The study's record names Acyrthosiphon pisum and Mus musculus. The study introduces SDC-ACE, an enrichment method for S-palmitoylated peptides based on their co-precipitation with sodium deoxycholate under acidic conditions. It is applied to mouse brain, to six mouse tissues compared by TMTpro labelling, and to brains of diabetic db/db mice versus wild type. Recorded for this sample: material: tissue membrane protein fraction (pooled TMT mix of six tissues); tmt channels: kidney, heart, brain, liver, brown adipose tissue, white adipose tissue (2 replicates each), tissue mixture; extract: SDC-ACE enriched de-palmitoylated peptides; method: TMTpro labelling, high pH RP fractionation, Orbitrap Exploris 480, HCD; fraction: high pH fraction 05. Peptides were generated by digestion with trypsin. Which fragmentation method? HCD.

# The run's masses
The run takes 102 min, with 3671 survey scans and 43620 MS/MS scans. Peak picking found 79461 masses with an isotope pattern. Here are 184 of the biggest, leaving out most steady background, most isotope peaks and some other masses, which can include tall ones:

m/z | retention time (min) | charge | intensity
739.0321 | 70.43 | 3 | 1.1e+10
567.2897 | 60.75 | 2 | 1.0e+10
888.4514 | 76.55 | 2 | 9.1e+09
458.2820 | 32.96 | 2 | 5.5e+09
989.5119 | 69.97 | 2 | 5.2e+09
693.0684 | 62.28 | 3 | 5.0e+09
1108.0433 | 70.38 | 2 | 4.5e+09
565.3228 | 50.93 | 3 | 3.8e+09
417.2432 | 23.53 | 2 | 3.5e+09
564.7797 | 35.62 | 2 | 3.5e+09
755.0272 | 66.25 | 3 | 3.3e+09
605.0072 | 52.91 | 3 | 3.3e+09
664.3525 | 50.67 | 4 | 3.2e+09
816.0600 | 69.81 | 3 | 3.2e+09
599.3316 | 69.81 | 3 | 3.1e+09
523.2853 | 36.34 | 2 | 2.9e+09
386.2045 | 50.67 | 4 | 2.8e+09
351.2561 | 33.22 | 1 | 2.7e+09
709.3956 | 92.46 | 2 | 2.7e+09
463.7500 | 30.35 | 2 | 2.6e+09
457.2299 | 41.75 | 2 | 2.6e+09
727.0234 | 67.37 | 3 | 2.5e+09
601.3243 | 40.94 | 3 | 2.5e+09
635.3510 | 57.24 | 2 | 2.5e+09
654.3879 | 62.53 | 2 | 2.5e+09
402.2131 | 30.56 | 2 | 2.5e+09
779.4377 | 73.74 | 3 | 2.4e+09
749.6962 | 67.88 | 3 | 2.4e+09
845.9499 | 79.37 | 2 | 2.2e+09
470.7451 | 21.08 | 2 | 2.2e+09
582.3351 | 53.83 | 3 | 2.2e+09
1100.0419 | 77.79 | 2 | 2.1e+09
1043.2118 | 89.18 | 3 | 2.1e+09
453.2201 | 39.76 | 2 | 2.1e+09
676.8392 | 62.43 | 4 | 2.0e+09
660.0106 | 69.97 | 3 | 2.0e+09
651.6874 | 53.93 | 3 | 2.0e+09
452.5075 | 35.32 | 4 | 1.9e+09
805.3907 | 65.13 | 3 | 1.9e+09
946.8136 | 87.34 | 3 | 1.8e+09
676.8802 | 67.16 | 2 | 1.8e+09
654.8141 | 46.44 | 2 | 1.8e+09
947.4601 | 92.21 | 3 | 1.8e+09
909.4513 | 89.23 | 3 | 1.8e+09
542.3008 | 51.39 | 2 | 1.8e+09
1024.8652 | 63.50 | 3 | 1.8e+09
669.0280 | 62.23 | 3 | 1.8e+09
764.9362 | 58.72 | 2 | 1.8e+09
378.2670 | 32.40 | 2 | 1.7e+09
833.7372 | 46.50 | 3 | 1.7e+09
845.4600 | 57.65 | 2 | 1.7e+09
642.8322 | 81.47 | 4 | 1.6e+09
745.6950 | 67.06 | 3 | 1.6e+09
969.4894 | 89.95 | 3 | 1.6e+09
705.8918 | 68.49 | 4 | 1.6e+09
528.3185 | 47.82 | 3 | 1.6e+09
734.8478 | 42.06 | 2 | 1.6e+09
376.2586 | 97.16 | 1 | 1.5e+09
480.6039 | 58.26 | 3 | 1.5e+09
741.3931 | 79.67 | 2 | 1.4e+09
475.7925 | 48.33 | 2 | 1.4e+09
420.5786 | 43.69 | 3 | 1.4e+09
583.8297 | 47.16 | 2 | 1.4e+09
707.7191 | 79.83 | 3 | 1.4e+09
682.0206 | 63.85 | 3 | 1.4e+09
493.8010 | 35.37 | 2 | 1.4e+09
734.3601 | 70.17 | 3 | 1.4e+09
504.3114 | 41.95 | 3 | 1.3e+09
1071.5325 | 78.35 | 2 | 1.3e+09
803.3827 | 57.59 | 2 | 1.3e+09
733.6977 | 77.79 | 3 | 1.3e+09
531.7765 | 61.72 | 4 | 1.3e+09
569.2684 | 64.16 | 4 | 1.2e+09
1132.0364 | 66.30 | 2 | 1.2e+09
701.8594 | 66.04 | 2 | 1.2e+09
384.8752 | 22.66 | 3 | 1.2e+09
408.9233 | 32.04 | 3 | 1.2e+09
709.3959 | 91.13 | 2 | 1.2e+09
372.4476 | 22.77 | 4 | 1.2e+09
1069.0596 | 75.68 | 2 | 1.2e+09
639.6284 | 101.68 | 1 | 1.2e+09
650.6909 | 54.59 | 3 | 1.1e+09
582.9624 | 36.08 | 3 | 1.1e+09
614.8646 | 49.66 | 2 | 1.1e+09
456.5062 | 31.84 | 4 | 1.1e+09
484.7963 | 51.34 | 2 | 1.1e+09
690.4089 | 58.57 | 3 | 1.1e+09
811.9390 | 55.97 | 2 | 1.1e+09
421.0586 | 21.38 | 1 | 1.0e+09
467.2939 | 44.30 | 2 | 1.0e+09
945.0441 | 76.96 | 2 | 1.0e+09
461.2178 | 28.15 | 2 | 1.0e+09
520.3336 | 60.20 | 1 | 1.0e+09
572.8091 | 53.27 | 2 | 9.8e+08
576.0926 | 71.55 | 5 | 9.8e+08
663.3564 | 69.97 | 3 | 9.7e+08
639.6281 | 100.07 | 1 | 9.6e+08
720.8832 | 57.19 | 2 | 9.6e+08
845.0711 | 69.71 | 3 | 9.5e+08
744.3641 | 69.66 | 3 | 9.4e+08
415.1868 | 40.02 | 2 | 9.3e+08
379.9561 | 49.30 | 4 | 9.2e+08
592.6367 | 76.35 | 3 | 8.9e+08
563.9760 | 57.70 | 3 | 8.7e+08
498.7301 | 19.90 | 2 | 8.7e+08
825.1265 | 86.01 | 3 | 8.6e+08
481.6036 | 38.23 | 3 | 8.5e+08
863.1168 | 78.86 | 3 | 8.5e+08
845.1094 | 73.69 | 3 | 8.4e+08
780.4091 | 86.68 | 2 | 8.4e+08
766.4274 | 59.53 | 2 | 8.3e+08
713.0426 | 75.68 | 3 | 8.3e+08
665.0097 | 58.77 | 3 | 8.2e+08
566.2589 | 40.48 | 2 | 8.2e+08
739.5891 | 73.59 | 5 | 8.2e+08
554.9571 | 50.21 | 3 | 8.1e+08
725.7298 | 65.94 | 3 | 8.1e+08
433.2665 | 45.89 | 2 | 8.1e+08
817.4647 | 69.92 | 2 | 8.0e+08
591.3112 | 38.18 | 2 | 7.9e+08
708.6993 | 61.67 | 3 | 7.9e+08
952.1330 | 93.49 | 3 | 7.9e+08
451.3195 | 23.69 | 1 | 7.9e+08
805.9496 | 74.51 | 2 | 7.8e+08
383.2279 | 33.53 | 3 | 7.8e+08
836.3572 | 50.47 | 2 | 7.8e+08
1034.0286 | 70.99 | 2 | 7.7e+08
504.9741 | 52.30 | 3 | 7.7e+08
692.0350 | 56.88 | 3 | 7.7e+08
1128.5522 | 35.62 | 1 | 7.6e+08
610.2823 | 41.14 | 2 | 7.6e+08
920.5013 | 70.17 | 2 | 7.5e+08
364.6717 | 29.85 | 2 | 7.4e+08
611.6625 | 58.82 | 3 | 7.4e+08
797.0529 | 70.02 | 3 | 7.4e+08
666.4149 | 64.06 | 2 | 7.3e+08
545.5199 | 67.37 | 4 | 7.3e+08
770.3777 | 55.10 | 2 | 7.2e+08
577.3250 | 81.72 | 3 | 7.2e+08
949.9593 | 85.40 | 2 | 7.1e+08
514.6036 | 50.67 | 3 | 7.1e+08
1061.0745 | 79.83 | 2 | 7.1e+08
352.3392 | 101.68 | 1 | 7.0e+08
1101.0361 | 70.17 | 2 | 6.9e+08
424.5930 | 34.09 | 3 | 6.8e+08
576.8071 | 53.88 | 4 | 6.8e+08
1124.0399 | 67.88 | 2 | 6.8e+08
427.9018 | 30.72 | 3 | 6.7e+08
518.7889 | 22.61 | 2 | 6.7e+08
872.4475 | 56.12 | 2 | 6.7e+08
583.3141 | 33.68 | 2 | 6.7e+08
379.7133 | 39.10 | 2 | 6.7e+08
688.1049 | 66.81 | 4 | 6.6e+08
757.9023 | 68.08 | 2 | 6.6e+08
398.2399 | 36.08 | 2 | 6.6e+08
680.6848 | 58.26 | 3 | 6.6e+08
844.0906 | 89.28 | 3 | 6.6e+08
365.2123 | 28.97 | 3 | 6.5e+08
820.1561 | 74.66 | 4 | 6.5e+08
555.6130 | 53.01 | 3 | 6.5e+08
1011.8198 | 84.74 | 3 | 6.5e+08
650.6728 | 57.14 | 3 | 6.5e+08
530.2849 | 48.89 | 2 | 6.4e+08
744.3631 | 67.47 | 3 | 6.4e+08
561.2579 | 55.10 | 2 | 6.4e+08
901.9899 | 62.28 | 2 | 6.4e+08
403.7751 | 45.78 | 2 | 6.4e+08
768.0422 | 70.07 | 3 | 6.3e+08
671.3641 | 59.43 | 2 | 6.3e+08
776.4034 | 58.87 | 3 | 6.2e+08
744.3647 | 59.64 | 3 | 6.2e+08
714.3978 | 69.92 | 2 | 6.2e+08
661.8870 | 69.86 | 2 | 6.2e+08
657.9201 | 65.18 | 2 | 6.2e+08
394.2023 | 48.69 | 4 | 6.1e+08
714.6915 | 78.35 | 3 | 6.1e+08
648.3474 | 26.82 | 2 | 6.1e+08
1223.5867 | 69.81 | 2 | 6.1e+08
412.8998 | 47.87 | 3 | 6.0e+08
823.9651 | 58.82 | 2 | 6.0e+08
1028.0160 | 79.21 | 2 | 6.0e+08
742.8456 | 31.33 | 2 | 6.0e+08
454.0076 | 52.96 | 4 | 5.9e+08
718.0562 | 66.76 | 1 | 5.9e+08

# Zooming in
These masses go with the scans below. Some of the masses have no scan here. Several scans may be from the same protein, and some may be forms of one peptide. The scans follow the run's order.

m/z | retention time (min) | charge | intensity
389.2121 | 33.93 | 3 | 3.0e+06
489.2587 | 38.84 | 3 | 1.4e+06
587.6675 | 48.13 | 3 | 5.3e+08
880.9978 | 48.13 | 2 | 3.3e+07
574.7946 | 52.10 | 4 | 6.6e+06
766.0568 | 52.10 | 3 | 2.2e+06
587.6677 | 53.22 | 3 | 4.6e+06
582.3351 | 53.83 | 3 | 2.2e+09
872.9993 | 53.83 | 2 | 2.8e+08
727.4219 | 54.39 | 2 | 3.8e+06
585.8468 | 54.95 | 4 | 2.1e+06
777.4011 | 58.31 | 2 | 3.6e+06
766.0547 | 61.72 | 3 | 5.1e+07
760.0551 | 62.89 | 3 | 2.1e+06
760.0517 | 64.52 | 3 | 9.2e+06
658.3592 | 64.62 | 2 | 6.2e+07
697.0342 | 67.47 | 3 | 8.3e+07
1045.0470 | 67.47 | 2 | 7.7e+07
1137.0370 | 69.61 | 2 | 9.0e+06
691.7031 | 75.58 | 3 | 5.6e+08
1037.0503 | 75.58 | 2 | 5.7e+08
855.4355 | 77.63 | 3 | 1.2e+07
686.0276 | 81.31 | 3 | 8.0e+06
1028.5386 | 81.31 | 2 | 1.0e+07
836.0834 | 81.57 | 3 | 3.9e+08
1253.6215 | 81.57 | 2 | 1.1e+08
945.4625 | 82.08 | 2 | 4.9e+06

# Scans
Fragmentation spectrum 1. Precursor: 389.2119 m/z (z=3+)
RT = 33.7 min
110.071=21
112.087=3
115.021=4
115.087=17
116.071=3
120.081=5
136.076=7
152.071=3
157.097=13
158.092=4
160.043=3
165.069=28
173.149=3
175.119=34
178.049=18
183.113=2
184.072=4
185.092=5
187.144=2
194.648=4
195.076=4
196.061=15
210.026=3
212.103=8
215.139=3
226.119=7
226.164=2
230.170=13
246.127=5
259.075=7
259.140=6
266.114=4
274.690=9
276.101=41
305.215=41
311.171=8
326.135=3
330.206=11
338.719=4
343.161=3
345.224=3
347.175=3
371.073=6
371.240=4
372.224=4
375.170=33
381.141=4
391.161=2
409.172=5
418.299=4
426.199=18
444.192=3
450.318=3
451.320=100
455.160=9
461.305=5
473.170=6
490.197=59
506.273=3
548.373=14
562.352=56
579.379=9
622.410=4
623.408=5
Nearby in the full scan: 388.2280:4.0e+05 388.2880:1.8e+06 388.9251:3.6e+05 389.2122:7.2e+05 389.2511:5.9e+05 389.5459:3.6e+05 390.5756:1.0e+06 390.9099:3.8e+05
Possible sequences:
1. M[Oxidation]QVDPQK[TMTpro] (95%)
Identified fragments: 212.103 [b2-CH4SO], 226.119 [internal-PQ], 226.164 [y1²⁺], 259.075 [b2-NH3], 276.101 [b2], 305.215 [tag ion], 311.171 [b3-CH4SO], 330.206 [y3-NH3²⁺], 338.719 [y3²⁺], 343.161 [internal-QVD], 347.175 [a3], 375.170 [b3], 426.199 [b4-CH4SO], 451.320 [y1], 473.170 [b4-NH3], 490.197 [b4], 562.352 [y2-NH3], 579.379 [y2]

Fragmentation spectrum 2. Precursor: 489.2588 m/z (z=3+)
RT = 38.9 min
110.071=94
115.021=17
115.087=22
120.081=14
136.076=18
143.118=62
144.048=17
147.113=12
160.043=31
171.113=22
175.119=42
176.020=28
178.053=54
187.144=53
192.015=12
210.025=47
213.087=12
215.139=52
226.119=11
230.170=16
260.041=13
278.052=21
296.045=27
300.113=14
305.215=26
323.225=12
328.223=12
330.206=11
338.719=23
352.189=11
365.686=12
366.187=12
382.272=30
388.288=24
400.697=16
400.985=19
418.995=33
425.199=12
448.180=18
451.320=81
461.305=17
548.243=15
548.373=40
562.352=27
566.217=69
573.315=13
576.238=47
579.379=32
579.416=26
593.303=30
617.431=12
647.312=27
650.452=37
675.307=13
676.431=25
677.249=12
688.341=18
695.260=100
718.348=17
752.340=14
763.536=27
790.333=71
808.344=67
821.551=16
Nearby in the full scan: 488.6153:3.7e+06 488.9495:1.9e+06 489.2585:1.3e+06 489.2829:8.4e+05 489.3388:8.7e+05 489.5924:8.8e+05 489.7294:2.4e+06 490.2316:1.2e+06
Compared with scan 1, this peptide measures about 300.14 Da heavier. Recurring here: scan 1's y1, y2 and y3²⁺. Moved by the same mass: that scan's b2 to 576.238 (b4 here), b3 to 675.307 (b5 here), b4 to 790.333 (b6 here).
Possible sequences:
1. C[Carbamidomethyl]RMQVDPQK[TMTpro] (99%)
Identified fragments: 300.113 [b2-NH3], 305.215 [tag ion], 330.206 [y3-NH3²⁺], 338.719 [y3²⁺], 448.180 [b3], 451.320 [y1], 548.243 [a4], 562.352 [y2-NH3], 576.238 [b4], 579.379 [y2], 647.312 [a5], 675.307 [b5], 676.431 [y3], 790.333 [b6]

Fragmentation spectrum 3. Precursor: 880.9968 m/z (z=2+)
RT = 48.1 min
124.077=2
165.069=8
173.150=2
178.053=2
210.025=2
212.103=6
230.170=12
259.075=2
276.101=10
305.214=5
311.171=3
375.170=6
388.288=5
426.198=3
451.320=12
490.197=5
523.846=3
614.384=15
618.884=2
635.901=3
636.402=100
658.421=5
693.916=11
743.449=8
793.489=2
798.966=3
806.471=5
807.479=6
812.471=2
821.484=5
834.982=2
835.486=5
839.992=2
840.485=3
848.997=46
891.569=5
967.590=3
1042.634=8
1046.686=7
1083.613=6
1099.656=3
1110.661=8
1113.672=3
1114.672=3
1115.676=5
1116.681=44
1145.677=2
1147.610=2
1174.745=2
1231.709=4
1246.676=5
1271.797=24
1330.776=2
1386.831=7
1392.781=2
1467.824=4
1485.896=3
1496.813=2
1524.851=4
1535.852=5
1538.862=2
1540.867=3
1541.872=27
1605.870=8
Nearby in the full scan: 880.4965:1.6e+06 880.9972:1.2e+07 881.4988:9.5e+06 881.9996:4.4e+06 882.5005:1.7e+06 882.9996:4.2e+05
Compared with scan 1, this peptide measures about 595.37 Da heavier. Shared peaks include scan 1's b2, b3, b4 and y1. Shifted by that mass, divided by the ion's charge: scan 1's y2 to 1174.745 (y4 here), y3²⁺ to 636.402 (y5²⁺ here).
Possible sequences:
1. M[Oxidation]QVDPQK[TMTpro]YK[TMTpro] (99%)
Identified fragments: 212.103 [b2-CH4SO], 259.075 [b2-NH3], 276.101 [b2], 305.214 [tag ion], 311.171 [b3-CH4SO], 375.170 [b3], 426.198 [b4-CH4SO], 451.320 [y1], 490.197 [b4], 614.384 [y2], 636.402 [y5²⁺], 658.421 [internal-PQK[TMTpro]], 693.916 [y6²⁺], 743.449 [y7²⁺], 798.966 [y8-NH3²⁺], 807.479 [y8²⁺], 821.484 [internal-PQK[TMTpro]Y], 848.997 [p-CH4SO²⁺], 1046.686 [y3], 1083.613 [b7-CH4SO], 1147.610 [b7], 1174.745 [y4], 1246.676 [b8-CH4SO], 1271.797 [y5], 1386.831 [y6], 1485.896 [y7]

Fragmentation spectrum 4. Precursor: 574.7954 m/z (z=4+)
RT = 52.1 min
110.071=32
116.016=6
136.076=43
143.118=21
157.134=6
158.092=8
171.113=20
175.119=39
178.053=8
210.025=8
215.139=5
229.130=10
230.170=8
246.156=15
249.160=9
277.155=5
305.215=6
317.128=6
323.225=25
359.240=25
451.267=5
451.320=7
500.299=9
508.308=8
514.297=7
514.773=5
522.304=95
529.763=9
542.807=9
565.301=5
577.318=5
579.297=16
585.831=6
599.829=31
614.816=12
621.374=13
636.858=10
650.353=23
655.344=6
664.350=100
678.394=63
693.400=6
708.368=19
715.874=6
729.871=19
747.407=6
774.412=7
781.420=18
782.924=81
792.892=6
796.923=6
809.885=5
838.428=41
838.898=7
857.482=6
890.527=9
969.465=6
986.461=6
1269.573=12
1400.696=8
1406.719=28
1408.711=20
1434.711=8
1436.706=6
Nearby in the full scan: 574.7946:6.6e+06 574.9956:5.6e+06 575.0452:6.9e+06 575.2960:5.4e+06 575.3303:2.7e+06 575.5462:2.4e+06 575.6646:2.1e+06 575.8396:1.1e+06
Possible sequences:
1. [TMTpro]-VAVTGGTHGNEMC[Carbamidomethyl]GVYLAR (99%)
Identified fragments: 110.071 [imm. H], 136.076 [imm. Y], 143.118 [internal-AV-CO], 158.092 [y1-NH3], 171.113 [internal-AV], 175.119 [y1], 229.130 [y2-NH3], 246.156 [y2], 249.160 [internal-YL-CO], 277.155 [internal-YL], 305.215 [tag ion], 317.128 [internal-C[Carbamidomethyl]GV], 359.240 [y3], 514.297 [b8²⁺], 522.304 [y4], 542.807 [b9²⁺], 599.829 [b10²⁺], 621.374 [y5], 655.344 [b11-H2O²⁺], 664.350 [b11²⁺], 678.394 [y6], 729.871 [b12²⁺], 809.885 [b13²⁺], 838.428 [y7], 890.527 [b7], 969.465 [y8], 1269.573 [y11]

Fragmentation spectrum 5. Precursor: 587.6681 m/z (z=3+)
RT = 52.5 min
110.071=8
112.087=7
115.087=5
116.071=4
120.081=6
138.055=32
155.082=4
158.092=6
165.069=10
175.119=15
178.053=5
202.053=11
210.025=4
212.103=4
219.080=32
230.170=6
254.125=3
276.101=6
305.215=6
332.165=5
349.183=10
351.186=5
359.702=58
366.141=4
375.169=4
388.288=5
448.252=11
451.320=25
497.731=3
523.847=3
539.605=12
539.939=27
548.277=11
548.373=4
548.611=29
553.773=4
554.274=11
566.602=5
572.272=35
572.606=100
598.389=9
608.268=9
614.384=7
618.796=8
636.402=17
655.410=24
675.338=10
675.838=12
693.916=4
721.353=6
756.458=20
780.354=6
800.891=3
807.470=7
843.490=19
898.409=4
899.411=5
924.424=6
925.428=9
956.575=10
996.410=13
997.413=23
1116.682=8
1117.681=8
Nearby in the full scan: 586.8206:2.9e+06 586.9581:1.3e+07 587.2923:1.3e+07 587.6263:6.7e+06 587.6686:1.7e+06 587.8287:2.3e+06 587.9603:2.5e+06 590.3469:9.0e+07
The same neutral mass as scan 3, at another charge, but 4 min later. Shared peaks include that scan's b2, b3, y1, y2, y5²⁺ and y6²⁺.
Possible sequences:
1. M[Oxidation]QVDPQK[TMTpro]YK[TMTpro] (90%)
Identified fragments: 212.103 [b2-CH4SO], 276.101 [b2], 305.215 [tag ion], 375.169 [b3], 451.320 [y1], 523.847 [y3²⁺], 614.384 [y2], 636.402 [y5²⁺], 693.916 [y6²⁺]

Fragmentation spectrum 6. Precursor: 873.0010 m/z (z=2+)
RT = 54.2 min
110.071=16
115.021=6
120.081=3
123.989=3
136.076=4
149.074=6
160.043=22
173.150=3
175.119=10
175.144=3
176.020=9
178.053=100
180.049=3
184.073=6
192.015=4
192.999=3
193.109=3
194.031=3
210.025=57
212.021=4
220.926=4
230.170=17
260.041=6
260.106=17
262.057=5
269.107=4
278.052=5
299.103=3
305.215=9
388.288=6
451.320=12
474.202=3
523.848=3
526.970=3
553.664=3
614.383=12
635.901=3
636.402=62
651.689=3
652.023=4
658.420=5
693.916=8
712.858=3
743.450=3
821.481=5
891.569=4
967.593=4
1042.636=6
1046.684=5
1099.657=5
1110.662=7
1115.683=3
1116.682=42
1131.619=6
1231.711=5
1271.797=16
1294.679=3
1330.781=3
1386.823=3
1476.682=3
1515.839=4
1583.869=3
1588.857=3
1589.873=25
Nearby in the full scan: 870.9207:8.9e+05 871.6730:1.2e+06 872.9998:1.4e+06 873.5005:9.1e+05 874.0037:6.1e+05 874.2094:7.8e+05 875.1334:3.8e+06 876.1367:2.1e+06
Compared with scan 3, the neutral mass is about 15.99 Da lighter. Shared peaks include scan 3's y1, y2, y3, y5, y5²⁺, y6, y6²⁺ and y7²⁺. Moved by the same mass: that scan's b2 to 260.106, b4 to 474.202, b7 to 1131.619.
Possible sequences:
1. MQVDPQK[TMTpro]YK[TMTpro] (99%)
Identified fragments: 136.076 [imm. Y], 260.106 [b2], 305.215 [tag ion], 451.320 [y1], 474.202 [b4], 614.383 [y2], 636.402 [y5²⁺], 658.420 [internal-PQK[TMTpro]], 693.916 [y6²⁺], 743.450 [y7²⁺], 821.481 [internal-PQK[TMTpro]Y], 1046.684 [y3], 1131.619 [b7], 1271.797 [y5], 1294.679 [b8], 1386.823 [y6]

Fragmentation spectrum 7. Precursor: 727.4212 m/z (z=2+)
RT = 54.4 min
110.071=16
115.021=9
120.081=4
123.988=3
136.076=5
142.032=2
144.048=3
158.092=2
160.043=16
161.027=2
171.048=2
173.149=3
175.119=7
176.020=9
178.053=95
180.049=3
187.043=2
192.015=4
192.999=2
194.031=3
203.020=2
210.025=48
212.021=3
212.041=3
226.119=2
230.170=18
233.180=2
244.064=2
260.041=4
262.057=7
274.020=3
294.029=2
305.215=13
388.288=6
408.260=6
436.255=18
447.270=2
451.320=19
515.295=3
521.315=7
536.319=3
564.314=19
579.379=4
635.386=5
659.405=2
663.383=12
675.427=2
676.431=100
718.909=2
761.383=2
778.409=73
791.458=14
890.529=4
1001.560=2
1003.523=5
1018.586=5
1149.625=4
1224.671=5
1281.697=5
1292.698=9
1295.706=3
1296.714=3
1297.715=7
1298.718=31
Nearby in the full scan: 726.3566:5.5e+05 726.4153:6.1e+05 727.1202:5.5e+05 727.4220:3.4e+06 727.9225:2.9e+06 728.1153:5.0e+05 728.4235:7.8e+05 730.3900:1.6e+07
Against scan 2, the neutral mass is about 11.93 Da lighter. The peaks in common include scan 2's y1, y2 and y3. Shifted by that mass: that scan's b3 to 436.255 (b1 here), b4 to 564.314 (b2 here), b5 to 663.383 (b3 here), b6 to 778.409 (b4 here).
Possible sequences:
1. [TMTpro]-MQVDPQK[TMTpro] (99%)
Identified fragments: 226.119 [internal-PQ], 305.215 [tag ion], 408.260 [a1], 436.255 [b1], 451.320 [y1], 536.319 [a2], 564.314 [b2], 579.379 [y2], 635.386 [a3], 659.405 [y3-NH3], 663.383 [b3], 676.431 [y3], 718.909 [p-NH3²⁺], 761.383 [b4-NH3], 778.409 [b4], 791.458 [y4], 890.529 [y5], 1001.560 [y6-NH3], 1003.523 [b6], 1018.586 [y6]

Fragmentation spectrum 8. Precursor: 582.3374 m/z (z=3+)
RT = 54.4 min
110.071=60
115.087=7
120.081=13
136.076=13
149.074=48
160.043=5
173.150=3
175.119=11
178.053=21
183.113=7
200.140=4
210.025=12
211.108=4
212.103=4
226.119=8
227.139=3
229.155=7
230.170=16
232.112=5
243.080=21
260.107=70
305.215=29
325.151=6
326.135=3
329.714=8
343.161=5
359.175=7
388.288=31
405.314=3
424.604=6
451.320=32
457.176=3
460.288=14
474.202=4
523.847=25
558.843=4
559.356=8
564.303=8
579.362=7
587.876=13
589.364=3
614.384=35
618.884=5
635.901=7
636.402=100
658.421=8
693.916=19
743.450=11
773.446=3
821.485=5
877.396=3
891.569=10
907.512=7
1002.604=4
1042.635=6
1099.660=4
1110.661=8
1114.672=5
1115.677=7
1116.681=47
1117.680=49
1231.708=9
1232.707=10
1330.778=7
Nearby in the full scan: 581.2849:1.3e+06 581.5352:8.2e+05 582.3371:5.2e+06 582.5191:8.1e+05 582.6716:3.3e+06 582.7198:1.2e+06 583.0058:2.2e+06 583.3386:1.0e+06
The same neutral mass as scan 6, at another charge and at about the same time. Shared peaks include scan 6's b2, b4, y1, y2, y5²⁺, y6²⁺ and y7²⁺.
Possible sequences:
1. MQVDPQK[TMTpro]YK[TMTpro] (99%)
Identified fragments: 136.076 [imm. Y], 232.112 [a2], 243.080 [b2-NH3], 260.107 [b2], 305.215 [tag ion], 343.161 [internal-QVD], 359.175 [b3], 451.320 [y1], 457.176 [b4-NH3], 474.202 [b4], 523.847 [y3²⁺], 579.362 [y4-NH3²⁺], 587.876 [y4²⁺], 614.384 [y2], 636.402 [y5²⁺], 658.421 [internal-PQK[TMTpro]], 693.916 [y6²⁺], 743.450 [y7²⁺], 773.446 [internal-DPQK[TMTpro]], 821.485 [internal-PQK[TMTpro]Y]

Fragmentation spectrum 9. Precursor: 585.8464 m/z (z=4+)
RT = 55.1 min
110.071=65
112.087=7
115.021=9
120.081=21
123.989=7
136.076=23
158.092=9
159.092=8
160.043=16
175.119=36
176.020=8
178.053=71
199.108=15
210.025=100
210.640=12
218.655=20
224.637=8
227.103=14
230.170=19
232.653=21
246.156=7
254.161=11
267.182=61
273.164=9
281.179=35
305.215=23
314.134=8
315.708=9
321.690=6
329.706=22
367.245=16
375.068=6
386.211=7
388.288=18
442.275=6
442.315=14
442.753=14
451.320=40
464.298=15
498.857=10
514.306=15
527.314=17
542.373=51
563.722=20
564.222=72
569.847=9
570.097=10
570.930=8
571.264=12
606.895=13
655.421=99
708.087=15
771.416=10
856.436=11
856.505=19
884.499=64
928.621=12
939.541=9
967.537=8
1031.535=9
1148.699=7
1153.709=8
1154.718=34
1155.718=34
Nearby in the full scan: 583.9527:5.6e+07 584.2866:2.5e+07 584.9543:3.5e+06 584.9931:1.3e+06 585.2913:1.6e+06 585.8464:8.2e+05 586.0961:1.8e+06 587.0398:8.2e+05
Possible sequences:
1. LPRPPPPEM[Oxidation]PESLK[TMTpro]K[TMTpro] (99%)
Identified fragments: 112.087 [imm. R-NH3], 175.119 [b3-H2O²⁺], 232.653 [b4²⁺], 281.179 [b5²⁺], 305.215 [tag ion], 314.134 [internal-PES], 329.706 [b6²⁺], 367.245 [b3], 442.315 [y2²⁺], 442.753 [b8²⁺], 451.320 [y1], 464.298 [b4], 498.857 [y3²⁺], 542.373 [y4²⁺], 569.847 [p-CH4SO⁴⁺], 570.097 [p-CH4SO⁴⁺ isotope], 606.895 [y5²⁺], 655.421 [y6²⁺], 856.505 [a8], 884.499 [b8], 967.537 [b9-CH4SO], 1031.535 [b9]

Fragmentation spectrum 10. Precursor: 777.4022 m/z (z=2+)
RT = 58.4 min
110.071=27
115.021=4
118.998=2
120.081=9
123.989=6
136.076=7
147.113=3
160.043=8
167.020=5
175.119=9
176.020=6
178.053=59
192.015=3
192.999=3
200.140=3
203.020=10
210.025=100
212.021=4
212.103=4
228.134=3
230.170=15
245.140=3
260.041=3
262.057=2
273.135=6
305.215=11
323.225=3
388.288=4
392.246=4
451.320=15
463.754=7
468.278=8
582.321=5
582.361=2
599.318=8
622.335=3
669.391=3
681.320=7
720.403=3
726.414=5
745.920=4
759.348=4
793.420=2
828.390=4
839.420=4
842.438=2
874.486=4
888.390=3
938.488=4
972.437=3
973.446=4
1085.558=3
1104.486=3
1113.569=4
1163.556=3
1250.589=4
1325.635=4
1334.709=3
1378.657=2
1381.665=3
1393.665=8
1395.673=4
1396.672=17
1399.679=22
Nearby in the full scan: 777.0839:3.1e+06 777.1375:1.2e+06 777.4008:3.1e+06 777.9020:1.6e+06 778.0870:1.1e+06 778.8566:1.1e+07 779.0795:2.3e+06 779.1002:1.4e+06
Possible sequences:
1. [TMTpro]-SC[Carbamidomethyl]EFGSMK[TMTpro] (80%)
Identified fragments: 120.081 [imm. F], 305.215 [tag ion], 392.246 [b1], 451.320 [y1], 582.361 [y2], 669.391 [y3], 681.320 [b3], 726.414 [y4], 828.390 [b4], 972.437 [b6], 973.446 [b6 isotope]

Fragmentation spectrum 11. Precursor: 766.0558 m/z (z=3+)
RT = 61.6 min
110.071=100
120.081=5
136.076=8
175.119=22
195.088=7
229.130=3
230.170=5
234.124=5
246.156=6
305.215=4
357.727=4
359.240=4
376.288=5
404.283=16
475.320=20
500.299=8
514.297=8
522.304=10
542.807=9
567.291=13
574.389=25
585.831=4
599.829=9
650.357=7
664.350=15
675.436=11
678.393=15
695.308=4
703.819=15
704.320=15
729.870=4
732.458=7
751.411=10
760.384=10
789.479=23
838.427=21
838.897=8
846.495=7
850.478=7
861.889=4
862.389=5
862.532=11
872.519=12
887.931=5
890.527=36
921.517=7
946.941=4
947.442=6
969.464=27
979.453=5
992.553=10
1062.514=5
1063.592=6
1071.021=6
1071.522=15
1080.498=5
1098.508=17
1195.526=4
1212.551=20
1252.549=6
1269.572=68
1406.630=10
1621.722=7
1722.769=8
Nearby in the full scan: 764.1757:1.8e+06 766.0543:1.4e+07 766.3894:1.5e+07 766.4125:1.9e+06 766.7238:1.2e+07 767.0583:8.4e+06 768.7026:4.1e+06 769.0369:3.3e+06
The same neutral mass as scan 4, at another charge, but 10 min later. The peaks in common include scan 4's y1, y2, y3, y4, y6, y7, y8 and y11.
Possible sequences:
1. [TMTpro]-VAVTGGTHGNEMC[Carbamidomethyl]GVYLAR (99%)
Identified fragments: 110.071 [imm. H], 136.076 [imm. Y], 175.119 [y1], 195.088 [internal-HG], 229.130 [y2-NH3], 246.156 [y2], 305.215 [tag ion], 359.240 [y3], 376.288 [a1], 404.283 [b1], 475.320 [b2], 514.297 [b8²⁺], 522.304 [y4], 542.807 [b9²⁺], 574.389 [b3], 599.829 [b10²⁺], 664.350 [b11²⁺], 675.436 [b4], 678.393 [y6], 695.308 [y12-NH3²⁺], 703.819 [y12²⁺], 704.320 [y12²⁺ isotope], 729.870 [b12²⁺], 732.458 [b5], 760.384 [p-NH3³⁺], 789.479 [b6], 838.427 [y7], 861.889 [y16²⁺], 862.389 [y16²⁺ isotope], 862.532 [a7], 872.519 [b7-H2O], 887.931 [b15²⁺], 890.527 [b7], 946.941 [y18²⁺], 947.442 [y18²⁺ isotope], 969.464 [y8], 1080.498 [y9-H2O], 1098.508 [y9], 1195.526 [y10-NH3], 1212.551 [y10], 1252.549 [y11-NH3], 1269.572 [y11], 1406.630 [y12], 1621.722 [y15], 1722.769 [y16]

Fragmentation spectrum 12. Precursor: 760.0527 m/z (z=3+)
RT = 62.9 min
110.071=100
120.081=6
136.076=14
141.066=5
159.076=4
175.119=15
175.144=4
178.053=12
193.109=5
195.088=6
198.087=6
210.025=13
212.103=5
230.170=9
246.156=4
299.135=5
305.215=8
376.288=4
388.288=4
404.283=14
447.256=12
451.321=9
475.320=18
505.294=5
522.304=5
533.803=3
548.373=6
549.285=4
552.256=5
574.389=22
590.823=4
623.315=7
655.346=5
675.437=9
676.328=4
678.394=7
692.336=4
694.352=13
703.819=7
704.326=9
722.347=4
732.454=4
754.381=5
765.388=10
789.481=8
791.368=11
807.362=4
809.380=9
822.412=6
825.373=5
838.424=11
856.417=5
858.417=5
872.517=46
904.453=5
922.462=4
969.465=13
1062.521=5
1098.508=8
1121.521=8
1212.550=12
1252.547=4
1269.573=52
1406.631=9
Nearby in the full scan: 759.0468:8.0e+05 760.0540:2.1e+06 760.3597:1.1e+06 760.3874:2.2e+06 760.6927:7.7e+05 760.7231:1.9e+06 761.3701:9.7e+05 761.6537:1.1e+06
Against scan 11, this peptide measures about 18.01 Da lighter. Shared peaks include that scan's y6, y7, y8, y9, y10, y11, y12 and y12²⁺. Moved by the same mass, divided by the ion's charge: scan 11's b7 to 872.517, b8²⁺ to 505.294, b9²⁺ to 533.803, b10²⁺ to 590.823, b11²⁺ to 655.346.
Possible sequences:
1. [TMTpro]-VAVTGGT[Dehydrated]HGNEMC[Carbamidomethyl]GVYLAR (90%)
Identified fragments: 110.071 [imm. H], 136.076 [imm. Y], 141.066 [internal-GT[Dehydrated]], 159.076 [internal-TG], 175.119 [y1], 195.088 [internal-HG], 198.087 [internal-GGT[Dehydrated]], 246.156 [y2], 299.135 [internal-TGGT[Dehydrated]], 305.215 [tag ion], 376.288 [a1], 404.283 [b1], 475.320 [b2], 505.294 [b8²⁺], 522.304 [y4], 533.803 [b9²⁺], 574.389 [b3], 590.823 [b10²⁺], 655.346 [b11²⁺], 675.437 [b4], 678.394 [y6], 703.819 [y12²⁺], 704.326 [y12²⁺ isotope], 732.454 [b5], 754.381 [p-NH3³⁺], 789.481 [b6], 838.424 [y7], 872.517 [b7], 969.465 [y8], 1098.508 [y9], 1212.550 [y10], 1252.547 [y11-NH3], 1269.573 [y11], 1406.631 [y12]

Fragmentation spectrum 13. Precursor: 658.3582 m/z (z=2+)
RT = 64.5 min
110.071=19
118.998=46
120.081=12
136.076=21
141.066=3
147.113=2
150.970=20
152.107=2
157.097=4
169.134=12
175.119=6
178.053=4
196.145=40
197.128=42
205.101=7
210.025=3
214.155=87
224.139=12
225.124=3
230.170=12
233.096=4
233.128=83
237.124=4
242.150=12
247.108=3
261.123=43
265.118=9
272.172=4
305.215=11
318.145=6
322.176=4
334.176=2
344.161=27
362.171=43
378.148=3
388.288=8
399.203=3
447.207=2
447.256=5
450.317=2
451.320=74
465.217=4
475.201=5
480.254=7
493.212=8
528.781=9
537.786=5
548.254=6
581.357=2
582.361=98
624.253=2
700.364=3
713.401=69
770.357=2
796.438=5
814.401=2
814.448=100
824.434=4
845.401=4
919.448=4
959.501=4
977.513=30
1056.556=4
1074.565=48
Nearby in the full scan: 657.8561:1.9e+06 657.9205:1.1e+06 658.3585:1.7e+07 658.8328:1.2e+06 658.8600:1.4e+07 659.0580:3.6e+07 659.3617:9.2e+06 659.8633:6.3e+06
Possible sequences:
1. QIPYTMMK[TMTpro] (99%)
Identified fragments: 136.076 [imm. Y], 205.101 [internal-TM-CO], 214.155 [a2], 224.139 [b2-H2O], 225.124 [b2-NH3], 233.096 [internal-TM], 233.128 [internal-PY-CO], 237.124 [internal-YT-CO], 242.150 [b2], 247.108 [internal-YT-H2O], 261.123 [internal-PY], 265.118 [internal-YT], 305.215 [tag ion], 322.176 [b3-NH3], 344.161 [internal-PYT-H2O], 362.171 [internal-PYT], 451.320 [y1], 480.254 [y5-H2O²⁺], 493.212 [internal-PYTM], 528.781 [y6-H2O²⁺], 537.786 [y6²⁺], 582.361 [y2], 624.253 [internal-PYTMM], 713.401 [y3], 796.438 [y4-H2O], 814.448 [y4], 959.501 [y5-H2O], 977.513 [y5], 1056.556 [y6-H2O], 1074.565 [y6]

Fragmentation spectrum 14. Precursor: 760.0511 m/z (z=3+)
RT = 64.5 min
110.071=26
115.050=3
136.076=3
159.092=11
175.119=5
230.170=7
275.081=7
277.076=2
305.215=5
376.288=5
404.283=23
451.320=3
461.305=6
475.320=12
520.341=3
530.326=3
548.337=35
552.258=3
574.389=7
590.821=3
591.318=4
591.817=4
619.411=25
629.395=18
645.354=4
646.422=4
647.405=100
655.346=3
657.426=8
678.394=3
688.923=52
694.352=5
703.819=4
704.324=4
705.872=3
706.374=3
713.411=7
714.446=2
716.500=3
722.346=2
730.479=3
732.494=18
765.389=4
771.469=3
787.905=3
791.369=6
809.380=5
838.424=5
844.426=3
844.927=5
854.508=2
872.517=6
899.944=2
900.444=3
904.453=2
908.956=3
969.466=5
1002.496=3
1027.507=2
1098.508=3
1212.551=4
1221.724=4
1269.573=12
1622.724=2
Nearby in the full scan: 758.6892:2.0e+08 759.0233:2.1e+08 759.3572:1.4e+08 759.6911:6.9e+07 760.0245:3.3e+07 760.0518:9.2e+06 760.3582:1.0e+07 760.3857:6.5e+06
The same precursor as scan 12, but 2 min later. A modification may sit on another residue here, which would move the fragments between the two sites. Recurring here: scan 12's y1, y6, y7, y8, y9, y10, y11 and y12²⁺.
Possible sequences:
1. [TMTpro]-VAVT[Dehydrated]GGTHGNEMC[Carbamidomethyl]GVYLAR (85%)
Identified fragments: 110.071 [imm. H], 136.076 [imm. Y], 175.119 [y1], 305.215 [tag ion], 376.288 [a1], 404.283 [b1], 475.320 [b2], 574.389 [b3], 590.821 [b10²⁺], 591.318 [b10²⁺ isotope], 591.817 [b10²⁺ 2nd isotope], 655.346 [b11²⁺], 657.426 [b4], 678.394 [y6], 703.819 [y12²⁺], 704.324 [y12²⁺ isotope], 714.446 [b5], 771.469 [b6], 838.424 [y7], 854.508 [b7-H2O], 872.517 [b7], 969.466 [y8], 1098.508 [y9], 1212.551 [y10], 1269.573 [y11]

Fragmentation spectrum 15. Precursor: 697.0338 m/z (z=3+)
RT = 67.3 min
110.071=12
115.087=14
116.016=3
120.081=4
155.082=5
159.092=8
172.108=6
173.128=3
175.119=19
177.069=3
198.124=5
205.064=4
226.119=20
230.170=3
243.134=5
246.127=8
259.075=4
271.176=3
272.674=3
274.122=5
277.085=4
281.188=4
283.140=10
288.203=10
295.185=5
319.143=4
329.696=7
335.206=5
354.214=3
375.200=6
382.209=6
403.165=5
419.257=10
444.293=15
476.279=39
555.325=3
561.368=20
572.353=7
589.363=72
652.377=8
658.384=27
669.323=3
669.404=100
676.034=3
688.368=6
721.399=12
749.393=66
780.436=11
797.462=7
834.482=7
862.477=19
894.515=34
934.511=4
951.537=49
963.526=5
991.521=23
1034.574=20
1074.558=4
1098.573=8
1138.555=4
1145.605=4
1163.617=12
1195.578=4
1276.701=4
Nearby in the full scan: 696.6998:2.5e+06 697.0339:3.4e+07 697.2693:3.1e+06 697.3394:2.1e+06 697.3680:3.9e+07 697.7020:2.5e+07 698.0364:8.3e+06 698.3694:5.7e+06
Possible sequences:
1. [TMTpro]-NGIC[Carbamidomethyl]LEM[Oxidation]GPQPQGVLR (99%)
Identified fragments: 155.082 [internal-GP], 175.119 [y1], 177.069 [internal-M[Oxidation]G-CO], 198.124 [internal-PQ-CO], 205.064 [internal-M[Oxidation]G], 226.119 [internal-PQ], 243.134 [internal-LE], 246.127 [internal-IC[Carbamidomethyl]-CO], 259.075 [internal-EM[Oxidation]-H2O], 271.176 [y2-NH3], 274.122 [internal-IC[Carbamidomethyl]], 277.085 [internal-EM[Oxidation]], 283.140 [internal-GPQ], 288.203 [y2], 335.206 [y6²⁺], 382.209 [internal-PQGV], 403.165 [internal-C[Carbamidomethyl]LE], 419.257 [b1], 444.293 [y4], 476.279 [b2], 555.325 [y5-NH3], 561.368 [a3], 572.353 [y5], 589.363 [b3], 652.377 [y6-NH3], 669.404 [y6], 721.399 [a4], 749.393 [b4], 780.436 [y7-NH3], 797.462 [y7], 834.482 [a5], 862.477 [b5], 894.515 [y8], 934.511 [y9-NH3], 951.537 [y9], 963.526 [a6], 991.521 [b6], 1034.574 [y10-CH4SO], 1074.558 [b7-CH4SO], 1098.573 [y10], 1138.555 [b7], 1163.617 [y11-CH4SO], 1195.578 [b8], 1276.701 [y12-CH4SO]

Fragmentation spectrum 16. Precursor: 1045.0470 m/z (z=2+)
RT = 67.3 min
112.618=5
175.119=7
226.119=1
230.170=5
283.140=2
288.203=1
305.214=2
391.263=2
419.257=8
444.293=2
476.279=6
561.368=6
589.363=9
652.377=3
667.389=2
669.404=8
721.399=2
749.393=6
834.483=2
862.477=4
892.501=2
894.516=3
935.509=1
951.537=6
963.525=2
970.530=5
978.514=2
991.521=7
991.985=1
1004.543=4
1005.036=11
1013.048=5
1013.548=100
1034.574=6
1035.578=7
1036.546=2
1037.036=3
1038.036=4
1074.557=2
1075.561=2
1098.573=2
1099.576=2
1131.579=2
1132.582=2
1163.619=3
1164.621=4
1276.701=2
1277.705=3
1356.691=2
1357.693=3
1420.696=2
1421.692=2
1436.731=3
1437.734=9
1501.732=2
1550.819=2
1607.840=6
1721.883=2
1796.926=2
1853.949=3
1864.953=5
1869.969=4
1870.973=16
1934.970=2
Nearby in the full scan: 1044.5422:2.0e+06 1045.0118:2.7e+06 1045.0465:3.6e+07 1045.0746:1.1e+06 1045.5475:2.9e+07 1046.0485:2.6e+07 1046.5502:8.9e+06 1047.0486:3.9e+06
Same neutral mass as scan 15, in a different charge state and at about the same time. The peaks in common include scan 15's b6, y1, y2, y4, y6, y8, y9 and y10.
Possible sequences:
1. [TMTpro]-NGIC[Carbamidomethyl]LEM[Oxidation]GPQPQGVLR (99%)
Identified fragments: 175.119 [y1], 283.140 [internal-GPQ], 288.203 [y2], 305.214 [tag ion], 391.263 [a1], 419.257 [b1], 444.293 [y4], 476.279 [b2], 561.368 [a3], 589.363 [b3], 652.377 [y6-NH3], 669.404 [y6], 721.399 [a4], 749.393 [b4], 834.483 [a5], 862.477 [b5], 894.516 [y8], 951.537 [y9], 963.525 [a6], 991.521 [b6], 1013.048 [p-CH4SO²⁺], 1034.574 [y10-CH4SO], 1035.578 [y10-CH4SO isotope], 1074.557 [b7-CH4SO], 1075.561 [b7-CH4SO isotope], 1098.573 [y10], 1099.576 [y10 isotope], 1131.579 [b8-CH4SO], 1132.582 [b8-CH4SO isotope], 1163.619 [y11-CH4SO], 1276.701 [y12-CH4SO], 1356.691 [b10-CH4SO], 1420.696 [b10], 1421.692 [b10 isotope], 1436.731 [y13-CH4SO]

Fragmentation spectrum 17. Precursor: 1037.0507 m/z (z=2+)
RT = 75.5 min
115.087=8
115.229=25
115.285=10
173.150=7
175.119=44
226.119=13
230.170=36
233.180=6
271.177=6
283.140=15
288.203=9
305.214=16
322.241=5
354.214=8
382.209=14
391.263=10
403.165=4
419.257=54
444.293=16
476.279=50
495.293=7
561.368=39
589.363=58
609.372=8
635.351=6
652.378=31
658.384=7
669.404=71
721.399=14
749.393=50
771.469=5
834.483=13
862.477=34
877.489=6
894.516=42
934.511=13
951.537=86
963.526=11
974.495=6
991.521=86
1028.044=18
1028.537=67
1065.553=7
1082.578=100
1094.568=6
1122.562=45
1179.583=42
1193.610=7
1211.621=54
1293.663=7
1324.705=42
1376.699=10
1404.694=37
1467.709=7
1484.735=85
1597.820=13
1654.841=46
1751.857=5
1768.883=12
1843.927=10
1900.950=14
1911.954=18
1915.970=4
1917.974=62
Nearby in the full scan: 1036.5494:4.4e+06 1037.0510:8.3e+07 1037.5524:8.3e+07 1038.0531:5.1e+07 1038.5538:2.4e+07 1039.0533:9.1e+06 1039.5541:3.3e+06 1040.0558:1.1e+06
Relative to scan 16, the neutral mass is about 15.99 Da lighter. Shared peaks include scan 16's b5, b6, y1, y2, y4, y6, y8 and y9. Moved by the same mass: scan 16's b10 to 1404.694, y10 to 1082.578.
Possible sequences:
1. [TMTpro]-NGIC[Carbamidomethyl]LEMGPQPQGVLR (99%)
Identified fragments: 175.119 [y1], 226.119 [internal-PQ], 271.177 [y2-NH3], 283.140 [internal-GPQ], 288.203 [y2], 305.214 [tag ion], 382.209 [internal-PQGV], 391.263 [a1], 403.165 [internal-C[Carbamidomethyl]LE], 419.257 [b1], 444.293 [y4], 476.279 [b2], 495.293 [internal-PQGVL], 561.368 [a3], 589.363 [b3], 652.378 [y6-NH3], 669.404 [y6], 721.399 [a4], 749.393 [b4], 834.483 [a5], 862.477 [b5], 877.489 [y8-NH3], 894.516 [y8], 934.511 [y9-NH3], 951.537 [y9], 963.526 [a6], 974.495 [b6-NH3], 991.521 [b6], 1028.044 [p-H2O²⁺], 1028.537 [p-NH3²⁺], 1065.553 [y10-NH3], 1082.578 [y10], 1094.568 [a7], 1122.562 [b7], 1179.583 [b8], 1193.610 [y11-H2O], 1211.621 [y11], 1324.705 [y12], 1376.699 [a10], 1404.694 [b10], 1467.709 [y13-NH3], 1484.735 [y13], 1597.820 [y14], 1654.841 [y15], 1768.883 [b14-NH3]

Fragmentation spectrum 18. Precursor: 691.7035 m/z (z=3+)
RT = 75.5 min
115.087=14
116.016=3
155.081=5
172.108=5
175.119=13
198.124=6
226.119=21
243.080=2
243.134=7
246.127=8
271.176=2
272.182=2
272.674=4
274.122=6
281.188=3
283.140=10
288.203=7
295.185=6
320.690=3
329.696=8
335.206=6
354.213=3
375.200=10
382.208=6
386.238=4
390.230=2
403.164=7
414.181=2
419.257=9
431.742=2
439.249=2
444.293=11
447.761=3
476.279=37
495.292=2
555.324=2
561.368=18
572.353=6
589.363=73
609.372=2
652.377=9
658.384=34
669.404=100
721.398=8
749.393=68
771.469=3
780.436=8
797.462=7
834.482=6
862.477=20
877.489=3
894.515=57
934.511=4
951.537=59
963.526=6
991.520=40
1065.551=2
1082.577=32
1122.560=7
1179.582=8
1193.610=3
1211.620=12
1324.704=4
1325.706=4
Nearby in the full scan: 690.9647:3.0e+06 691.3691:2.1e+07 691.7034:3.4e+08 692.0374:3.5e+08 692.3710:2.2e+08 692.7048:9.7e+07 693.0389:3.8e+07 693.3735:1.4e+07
The same neutral mass as scan 17, at another charge and at about the same time. The peaks in common include that scan's y2, y4, y6, y8, y9, y10, y11 and y12.
Possible sequences:
1. [TMTpro]-NGIC[Carbamidomethyl]LEMGPQPQGVLR (99%)
Identified fragments: 155.081 [internal-GP], 175.119 [y1], 198.124 [internal-PQ-CO], 226.119 [internal-PQ], 243.134 [internal-LE], 246.127 [internal-IC[Carbamidomethyl]-CO], 271.176 [y2-NH3], 274.122 [internal-IC[Carbamidomethyl]], 283.140 [internal-GPQ], 288.203 [y2], 335.206 [y6²⁺], 382.208 [internal-PQGV], 403.164 [internal-C[Carbamidomethyl]LE], 414.181 [internal-MGPQ], 419.257 [b1], 439.249 [y8-NH3²⁺], 444.293 [y4], 447.761 [y8²⁺], 476.279 [b2], 495.292 [internal-PQGVL], 555.324 [y5-NH3], 561.368 [a3], 572.353 [y5], 589.363 [b3], 652.377 [y6-NH3], 669.404 [y6], 721.398 [a4], 749.393 [b4], 780.436 [y7-NH3], 797.462 [y7], 834.482 [a5], 862.477 [b5], 877.489 [y8-NH3], 894.515 [y8], 934.511 [y9-NH3], 951.537 [y9], 963.526 [a6], 991.520 [b6], 1065.551 [y10-NH3], 1082.577 [y10], 1122.560 [b7], 1179.582 [b8], 1193.610 [y11-H2O], 1211.620 [y11], 1324.704 [y12], 1325.706 [y12 isotope]

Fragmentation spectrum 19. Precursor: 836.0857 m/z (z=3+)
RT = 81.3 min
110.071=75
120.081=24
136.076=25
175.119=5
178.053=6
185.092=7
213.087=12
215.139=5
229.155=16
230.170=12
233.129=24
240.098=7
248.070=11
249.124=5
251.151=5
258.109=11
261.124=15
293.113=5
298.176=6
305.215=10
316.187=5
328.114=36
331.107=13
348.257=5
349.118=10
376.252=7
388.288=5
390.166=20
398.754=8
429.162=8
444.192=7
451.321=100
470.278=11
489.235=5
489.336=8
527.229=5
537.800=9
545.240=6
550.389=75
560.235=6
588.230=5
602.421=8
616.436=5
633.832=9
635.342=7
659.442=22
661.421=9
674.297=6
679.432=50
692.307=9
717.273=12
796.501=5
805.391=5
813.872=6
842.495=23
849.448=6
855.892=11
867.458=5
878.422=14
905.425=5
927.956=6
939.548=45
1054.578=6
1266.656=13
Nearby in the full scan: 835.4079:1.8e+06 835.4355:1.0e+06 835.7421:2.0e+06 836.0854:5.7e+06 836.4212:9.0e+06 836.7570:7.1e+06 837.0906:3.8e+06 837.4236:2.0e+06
Possible sequences:
1. SC[Carbamidomethyl]TLTFLGSTATPDDPYEVK[TMTpro] (90%)
Identified fragments: 120.081 [imm. F], 136.076 [imm. Y], 185.092 [internal-PD-CO], 213.087 [internal-PD], 215.139 [internal-TL], 233.129 [internal-PY-CO], 248.070 [b2], 249.124 [internal-TF], 261.124 [internal-PY], 293.113 [internal-YE], 298.176 [internal-TLT-H2O], 305.215 [tag ion], 316.187 [internal-TLT], 328.114 [internal-PDD], 331.107 [b3-H2O], 349.118 [b3], 390.166 [internal-PYE], 429.162 [internal-TPDD], 444.192 [b4-H2O], 451.321 [y1], 470.278 [y5²⁺], 489.235 [internal-PYEV], 545.240 [b5-H2O], 550.389 [y2], 588.230 [internal-PDDPY], 633.832 [y8²⁺], 661.421 [y3-H2O], 679.432 [y3], 692.307 [b6-H2O], 717.273 [internal-PDDPYE], 805.391 [b7-H2O], 842.495 [y4], 939.548 [y5], 1054.578 [y6], 1266.656 [y8]

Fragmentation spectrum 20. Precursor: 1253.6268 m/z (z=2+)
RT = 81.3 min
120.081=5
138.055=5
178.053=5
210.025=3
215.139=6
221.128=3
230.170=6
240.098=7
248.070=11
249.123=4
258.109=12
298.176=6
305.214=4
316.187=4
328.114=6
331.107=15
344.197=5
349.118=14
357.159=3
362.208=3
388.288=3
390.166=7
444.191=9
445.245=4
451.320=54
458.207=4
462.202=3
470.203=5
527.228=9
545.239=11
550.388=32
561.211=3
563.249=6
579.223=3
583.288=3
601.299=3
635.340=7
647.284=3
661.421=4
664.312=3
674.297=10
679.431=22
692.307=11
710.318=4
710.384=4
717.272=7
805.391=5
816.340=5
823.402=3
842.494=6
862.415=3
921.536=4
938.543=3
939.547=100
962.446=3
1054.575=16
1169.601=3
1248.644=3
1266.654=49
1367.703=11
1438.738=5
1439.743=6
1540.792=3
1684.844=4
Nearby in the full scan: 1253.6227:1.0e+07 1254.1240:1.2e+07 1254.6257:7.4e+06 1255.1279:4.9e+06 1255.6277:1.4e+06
Same neutral mass as scan 19, at another charge and at about the same time. Shared peaks include scan 19's b3, y1, y2, y3, y4, y5, y6 and y8.
Possible sequences:
1. SC[Carbamidomethyl]TLTFLGSTATPDDPYEVK[TMTpro] (99%)
Identified fragments: 120.081 [imm. F], 215.139 [internal-TL], 221.128 [internal-TF-CO], 248.070 [b2], 249.123 [internal-TF], 298.176 [internal-TLT-H2O], 305.214 [tag ion], 316.187 [internal-TLT], 328.114 [internal-PDD], 331.107 [b3-H2O], 344.197 [internal-LTF-H2O], 349.118 [b3], 362.208 [internal-LTF], 390.166 [internal-PYE], 444.191 [b4-H2O], 451.320 [y1], 462.202 [b4], 545.239 [b5-H2O], 550.388 [y2], 563.249 [b5], 661.421 [y3-H2O], 679.431 [y3], 692.307 [b6-H2O], 710.318 [b6], 717.272 [internal-PDDPYE], 805.391 [b7-H2O], 823.402 [b7], 842.494 [y4], 862.415 [b8-H2O], 921.536 [y5-H2O], 939.547 [y5], 1054.575 [y6], 1169.601 [y7], 1248.644 [y8-H2O], 1266.654 [y8], 1367.703 [y9], 1438.738 [y10], 1439.743 [y10 isotope]

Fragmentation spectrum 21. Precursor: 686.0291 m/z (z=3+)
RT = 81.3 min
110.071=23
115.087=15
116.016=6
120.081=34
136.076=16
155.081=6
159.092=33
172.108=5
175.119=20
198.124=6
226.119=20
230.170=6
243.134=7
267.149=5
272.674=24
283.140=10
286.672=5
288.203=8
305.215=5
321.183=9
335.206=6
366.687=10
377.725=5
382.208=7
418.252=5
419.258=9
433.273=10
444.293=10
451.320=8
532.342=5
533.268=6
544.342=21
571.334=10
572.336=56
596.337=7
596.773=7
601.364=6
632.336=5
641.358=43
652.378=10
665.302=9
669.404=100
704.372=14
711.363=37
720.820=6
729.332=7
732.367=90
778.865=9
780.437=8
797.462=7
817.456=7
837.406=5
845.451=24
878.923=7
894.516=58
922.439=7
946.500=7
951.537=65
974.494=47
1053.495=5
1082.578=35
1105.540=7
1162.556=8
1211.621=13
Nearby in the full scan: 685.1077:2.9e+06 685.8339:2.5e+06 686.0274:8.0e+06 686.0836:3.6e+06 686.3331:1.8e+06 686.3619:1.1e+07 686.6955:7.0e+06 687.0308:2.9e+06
Possible sequences:
1. [TMTpro]-N[Ammonia-loss]GIC[Carbamidomethyl]LEMGPQPQGVLR (40%)
Identified fragments: 155.081 [internal-GP], 175.119 [y1], 198.124 [internal-PQ-CO], 226.119 [internal-PQ], 243.134 [internal-LE], 283.140 [internal-GPQ], 288.203 [y2], 305.215 [tag ion], 335.206 [y6²⁺], 382.208 [internal-PQGV], 444.293 [y4], 544.342 [a3], 572.336 [b3], 652.378 [y6-NH3], 669.404 [y6], 704.372 [a4], 732.367 [b4], 780.437 [y7-NH3], 797.462 [y7], 817.456 [a5], 845.451 [b5], 894.516 [y8], 946.500 [a6], 951.537 [y9], 974.494 [b6], 1082.578 [y10], 1105.540 [b7], 1162.556 [b8], 1211.621 [y11]

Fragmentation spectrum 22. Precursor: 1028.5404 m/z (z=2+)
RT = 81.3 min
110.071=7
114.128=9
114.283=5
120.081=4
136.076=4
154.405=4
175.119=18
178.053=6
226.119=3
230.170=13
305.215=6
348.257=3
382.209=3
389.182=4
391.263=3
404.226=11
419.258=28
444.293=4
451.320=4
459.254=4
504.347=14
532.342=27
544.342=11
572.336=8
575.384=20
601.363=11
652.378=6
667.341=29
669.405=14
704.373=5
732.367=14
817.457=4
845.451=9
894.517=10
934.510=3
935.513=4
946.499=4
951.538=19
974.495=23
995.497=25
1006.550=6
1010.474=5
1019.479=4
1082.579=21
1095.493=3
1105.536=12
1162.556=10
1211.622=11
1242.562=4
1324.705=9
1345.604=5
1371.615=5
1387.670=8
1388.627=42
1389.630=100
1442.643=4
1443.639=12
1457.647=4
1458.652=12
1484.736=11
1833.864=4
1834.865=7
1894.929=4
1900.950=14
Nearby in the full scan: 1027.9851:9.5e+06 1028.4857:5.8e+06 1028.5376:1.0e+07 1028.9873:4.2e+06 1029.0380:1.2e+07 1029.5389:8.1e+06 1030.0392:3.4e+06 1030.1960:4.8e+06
Possible sequences:
1. [TMTpro]-N[Ammonia-loss]GIC[Carbamidomethyl]LEMGPQPQGVLR (30%)
Identified fragments: 175.119 [y1], 305.215 [tag ion], 382.209 [internal-PQGV], 444.293 [y4], 459.254 [b2], 544.342 [a3], 572.336 [b3], 652.378 [y6-NH3], 669.405 [y6], 704.373 [a4], 732.367 [b4], 817.457 [a5], 845.451 [b5], 894.517 [y8], 934.510 [y9-NH3], 946.499 [a6], 951.538 [y9], 974.495 [b6], 1082.579 [y10], 1105.536 [b7], 1162.556 [b8], 1211.622 [y11], 1324.705 [y12], 1387.670 [b10]

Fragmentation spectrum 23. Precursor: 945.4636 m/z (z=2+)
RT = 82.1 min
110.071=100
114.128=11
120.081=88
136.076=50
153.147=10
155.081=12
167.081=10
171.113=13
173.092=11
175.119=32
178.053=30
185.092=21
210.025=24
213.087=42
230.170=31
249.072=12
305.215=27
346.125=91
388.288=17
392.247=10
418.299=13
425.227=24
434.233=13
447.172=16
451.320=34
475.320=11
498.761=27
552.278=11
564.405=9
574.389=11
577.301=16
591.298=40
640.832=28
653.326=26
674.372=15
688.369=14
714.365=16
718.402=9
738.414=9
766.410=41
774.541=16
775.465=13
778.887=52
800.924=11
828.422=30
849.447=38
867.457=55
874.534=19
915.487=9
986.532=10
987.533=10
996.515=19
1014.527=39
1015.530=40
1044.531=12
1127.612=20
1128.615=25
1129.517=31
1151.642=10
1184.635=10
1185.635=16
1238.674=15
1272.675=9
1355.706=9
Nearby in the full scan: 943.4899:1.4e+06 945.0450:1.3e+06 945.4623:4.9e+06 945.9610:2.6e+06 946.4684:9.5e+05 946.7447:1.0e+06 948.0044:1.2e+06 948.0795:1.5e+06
Possible sequences:
1. [TMTpro]-SC[Carbamidomethyl]TLTFLGSTATPDD (99%)
Identified fragments: 120.081 [imm. F], 249.072 [y2], 305.215 [tag ion], 346.125 [y3], 392.247 [b1], 447.172 [y4], 552.278 [b2], 653.326 [b3], 738.414 [a4], 766.410 [b4], 849.447 [b5-H2O], 867.457 [b5], 986.532 [a6], 987.533 [a6 isotope], 996.515 [b6-H2O], 1014.527 [b6], 1015.530 [b6 isotope], 1127.612 [b7], 1128.615 [b7 isotope], 1184.635 [b8]

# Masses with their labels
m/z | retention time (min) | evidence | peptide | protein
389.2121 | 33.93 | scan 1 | M[Oxidation]QVDPQK[TMTpro] | Slc25a3
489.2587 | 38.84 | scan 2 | C[Carbamidomethyl]RMQVDPQK[TMTpro] | Slc25a3
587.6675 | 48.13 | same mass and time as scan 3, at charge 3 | M[Oxidation]QVDPQK[TMTpro]YK[TMTpro] | Slc25a3
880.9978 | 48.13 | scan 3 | M[Oxidation]QVDPQK[TMTpro]YK[TMTpro] | Slc25a3
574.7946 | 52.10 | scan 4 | [TMTpro]-VAVTGGTHGNEMC[Carbamidomethyl]GVYLAR | Acy3
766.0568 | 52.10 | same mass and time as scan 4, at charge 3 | [TMTpro]-VAVTGGTHGNEMC[Carbamidomethyl]GVYLAR | Acy3
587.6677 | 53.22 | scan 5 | M[Oxidation]QVDPQK[TMTpro]YK[TMTpro] | Slc25a3
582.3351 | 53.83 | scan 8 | MQVDPQK[TMTpro]YK[TMTpro] | Slc25a3
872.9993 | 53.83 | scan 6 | MQVDPQK[TMTpro]YK[TMTpro] | Slc25a3
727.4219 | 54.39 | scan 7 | [TMTpro]-MQVDPQK[TMTpro] | Slc25a3
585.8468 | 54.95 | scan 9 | LPRPPPPEM[Oxidation]PESLK[TMTpro]K[TMTpro] | Slc25a3
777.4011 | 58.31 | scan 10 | [TMTpro]-SC[Carbamidomethyl]EFGSMK[TMTpro] (uncertain) | Slc25a3, if the peptide is right
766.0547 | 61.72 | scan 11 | [TMTpro]-VAVTGGTHGNEMC[Carbamidomethyl]GVYLAR | Acy3
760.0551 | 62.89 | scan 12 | [TMTpro]-VAVTGGT[Dehydrated]HGNEMC[Carbamidomethyl]GVYLAR | Acy3
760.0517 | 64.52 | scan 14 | [TMTpro]-VAVT[Dehydrated]GGTHGNEMC[Carbamidomethyl]GVYLAR | Acy3
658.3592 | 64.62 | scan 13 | QIPYTMMK[TMTpro] | Slc25a3
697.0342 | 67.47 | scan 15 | [TMTpro]-NGIC[Carbamidomethyl]LEM[Oxidation]GPQPQGVLR | Acy3
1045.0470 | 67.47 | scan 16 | [TMTpro]-NGIC[Carbamidomethyl]LEM[Oxidation]GPQPQGVLR | Acy3
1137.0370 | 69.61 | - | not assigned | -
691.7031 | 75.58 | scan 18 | [TMTpro]-NGIC[Carbamidomethyl]LEMGPQPQGVLR | Acy3
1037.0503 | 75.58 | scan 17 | [TMTpro]-NGIC[Carbamidomethyl]LEMGPQPQGVLR | Acy3
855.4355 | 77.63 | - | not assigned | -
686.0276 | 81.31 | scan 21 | [TMTpro]-N[Ammonia-loss]GIC[Carbamidomethyl]LEMGPQPQGVLR (only a guess) | Acy3, if the peptide is right
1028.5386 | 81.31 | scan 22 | [TMTpro]-N[Ammonia-loss]GIC[Carbamidomethyl]LEMGPQPQGVLR (only a guess) | Acy3, if the peptide is right
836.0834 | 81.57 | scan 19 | SC[Carbamidomethyl]TLTFLGSTATPDDPYEVK[TMTpro] | Acy3
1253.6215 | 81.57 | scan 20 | SC[Carbamidomethyl]TLTFLGSTATPDDPYEVK[TMTpro] | Acy3
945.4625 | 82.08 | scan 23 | [TMTpro]-SC[Carbamidomethyl]TLTFLGSTATPDD | Acy3

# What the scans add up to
- Scans 1, 2, 3, 5, 6, 7, 8, 9 and 13: 5 peptides of Solute carrier family 25 member 3 (Slc25a3, Q8VEM8). These scans cover residues 86-96, 222-229 and 337-351 of its 357 residues. Scan 10 may belong here too.
- Scans 4, 11, 12, 14, 15, 16, 17, 18, 19, 20 and 23: 4 peptides of N-acyl-aromatic-L-amino acid amidohydrolase (carboxylate-forming) (Acy3, Q91XE4). These scans cover residues 14-32, 72-91 and 172-187 of its 318 residues. Scans 21 and 22 may belong here too.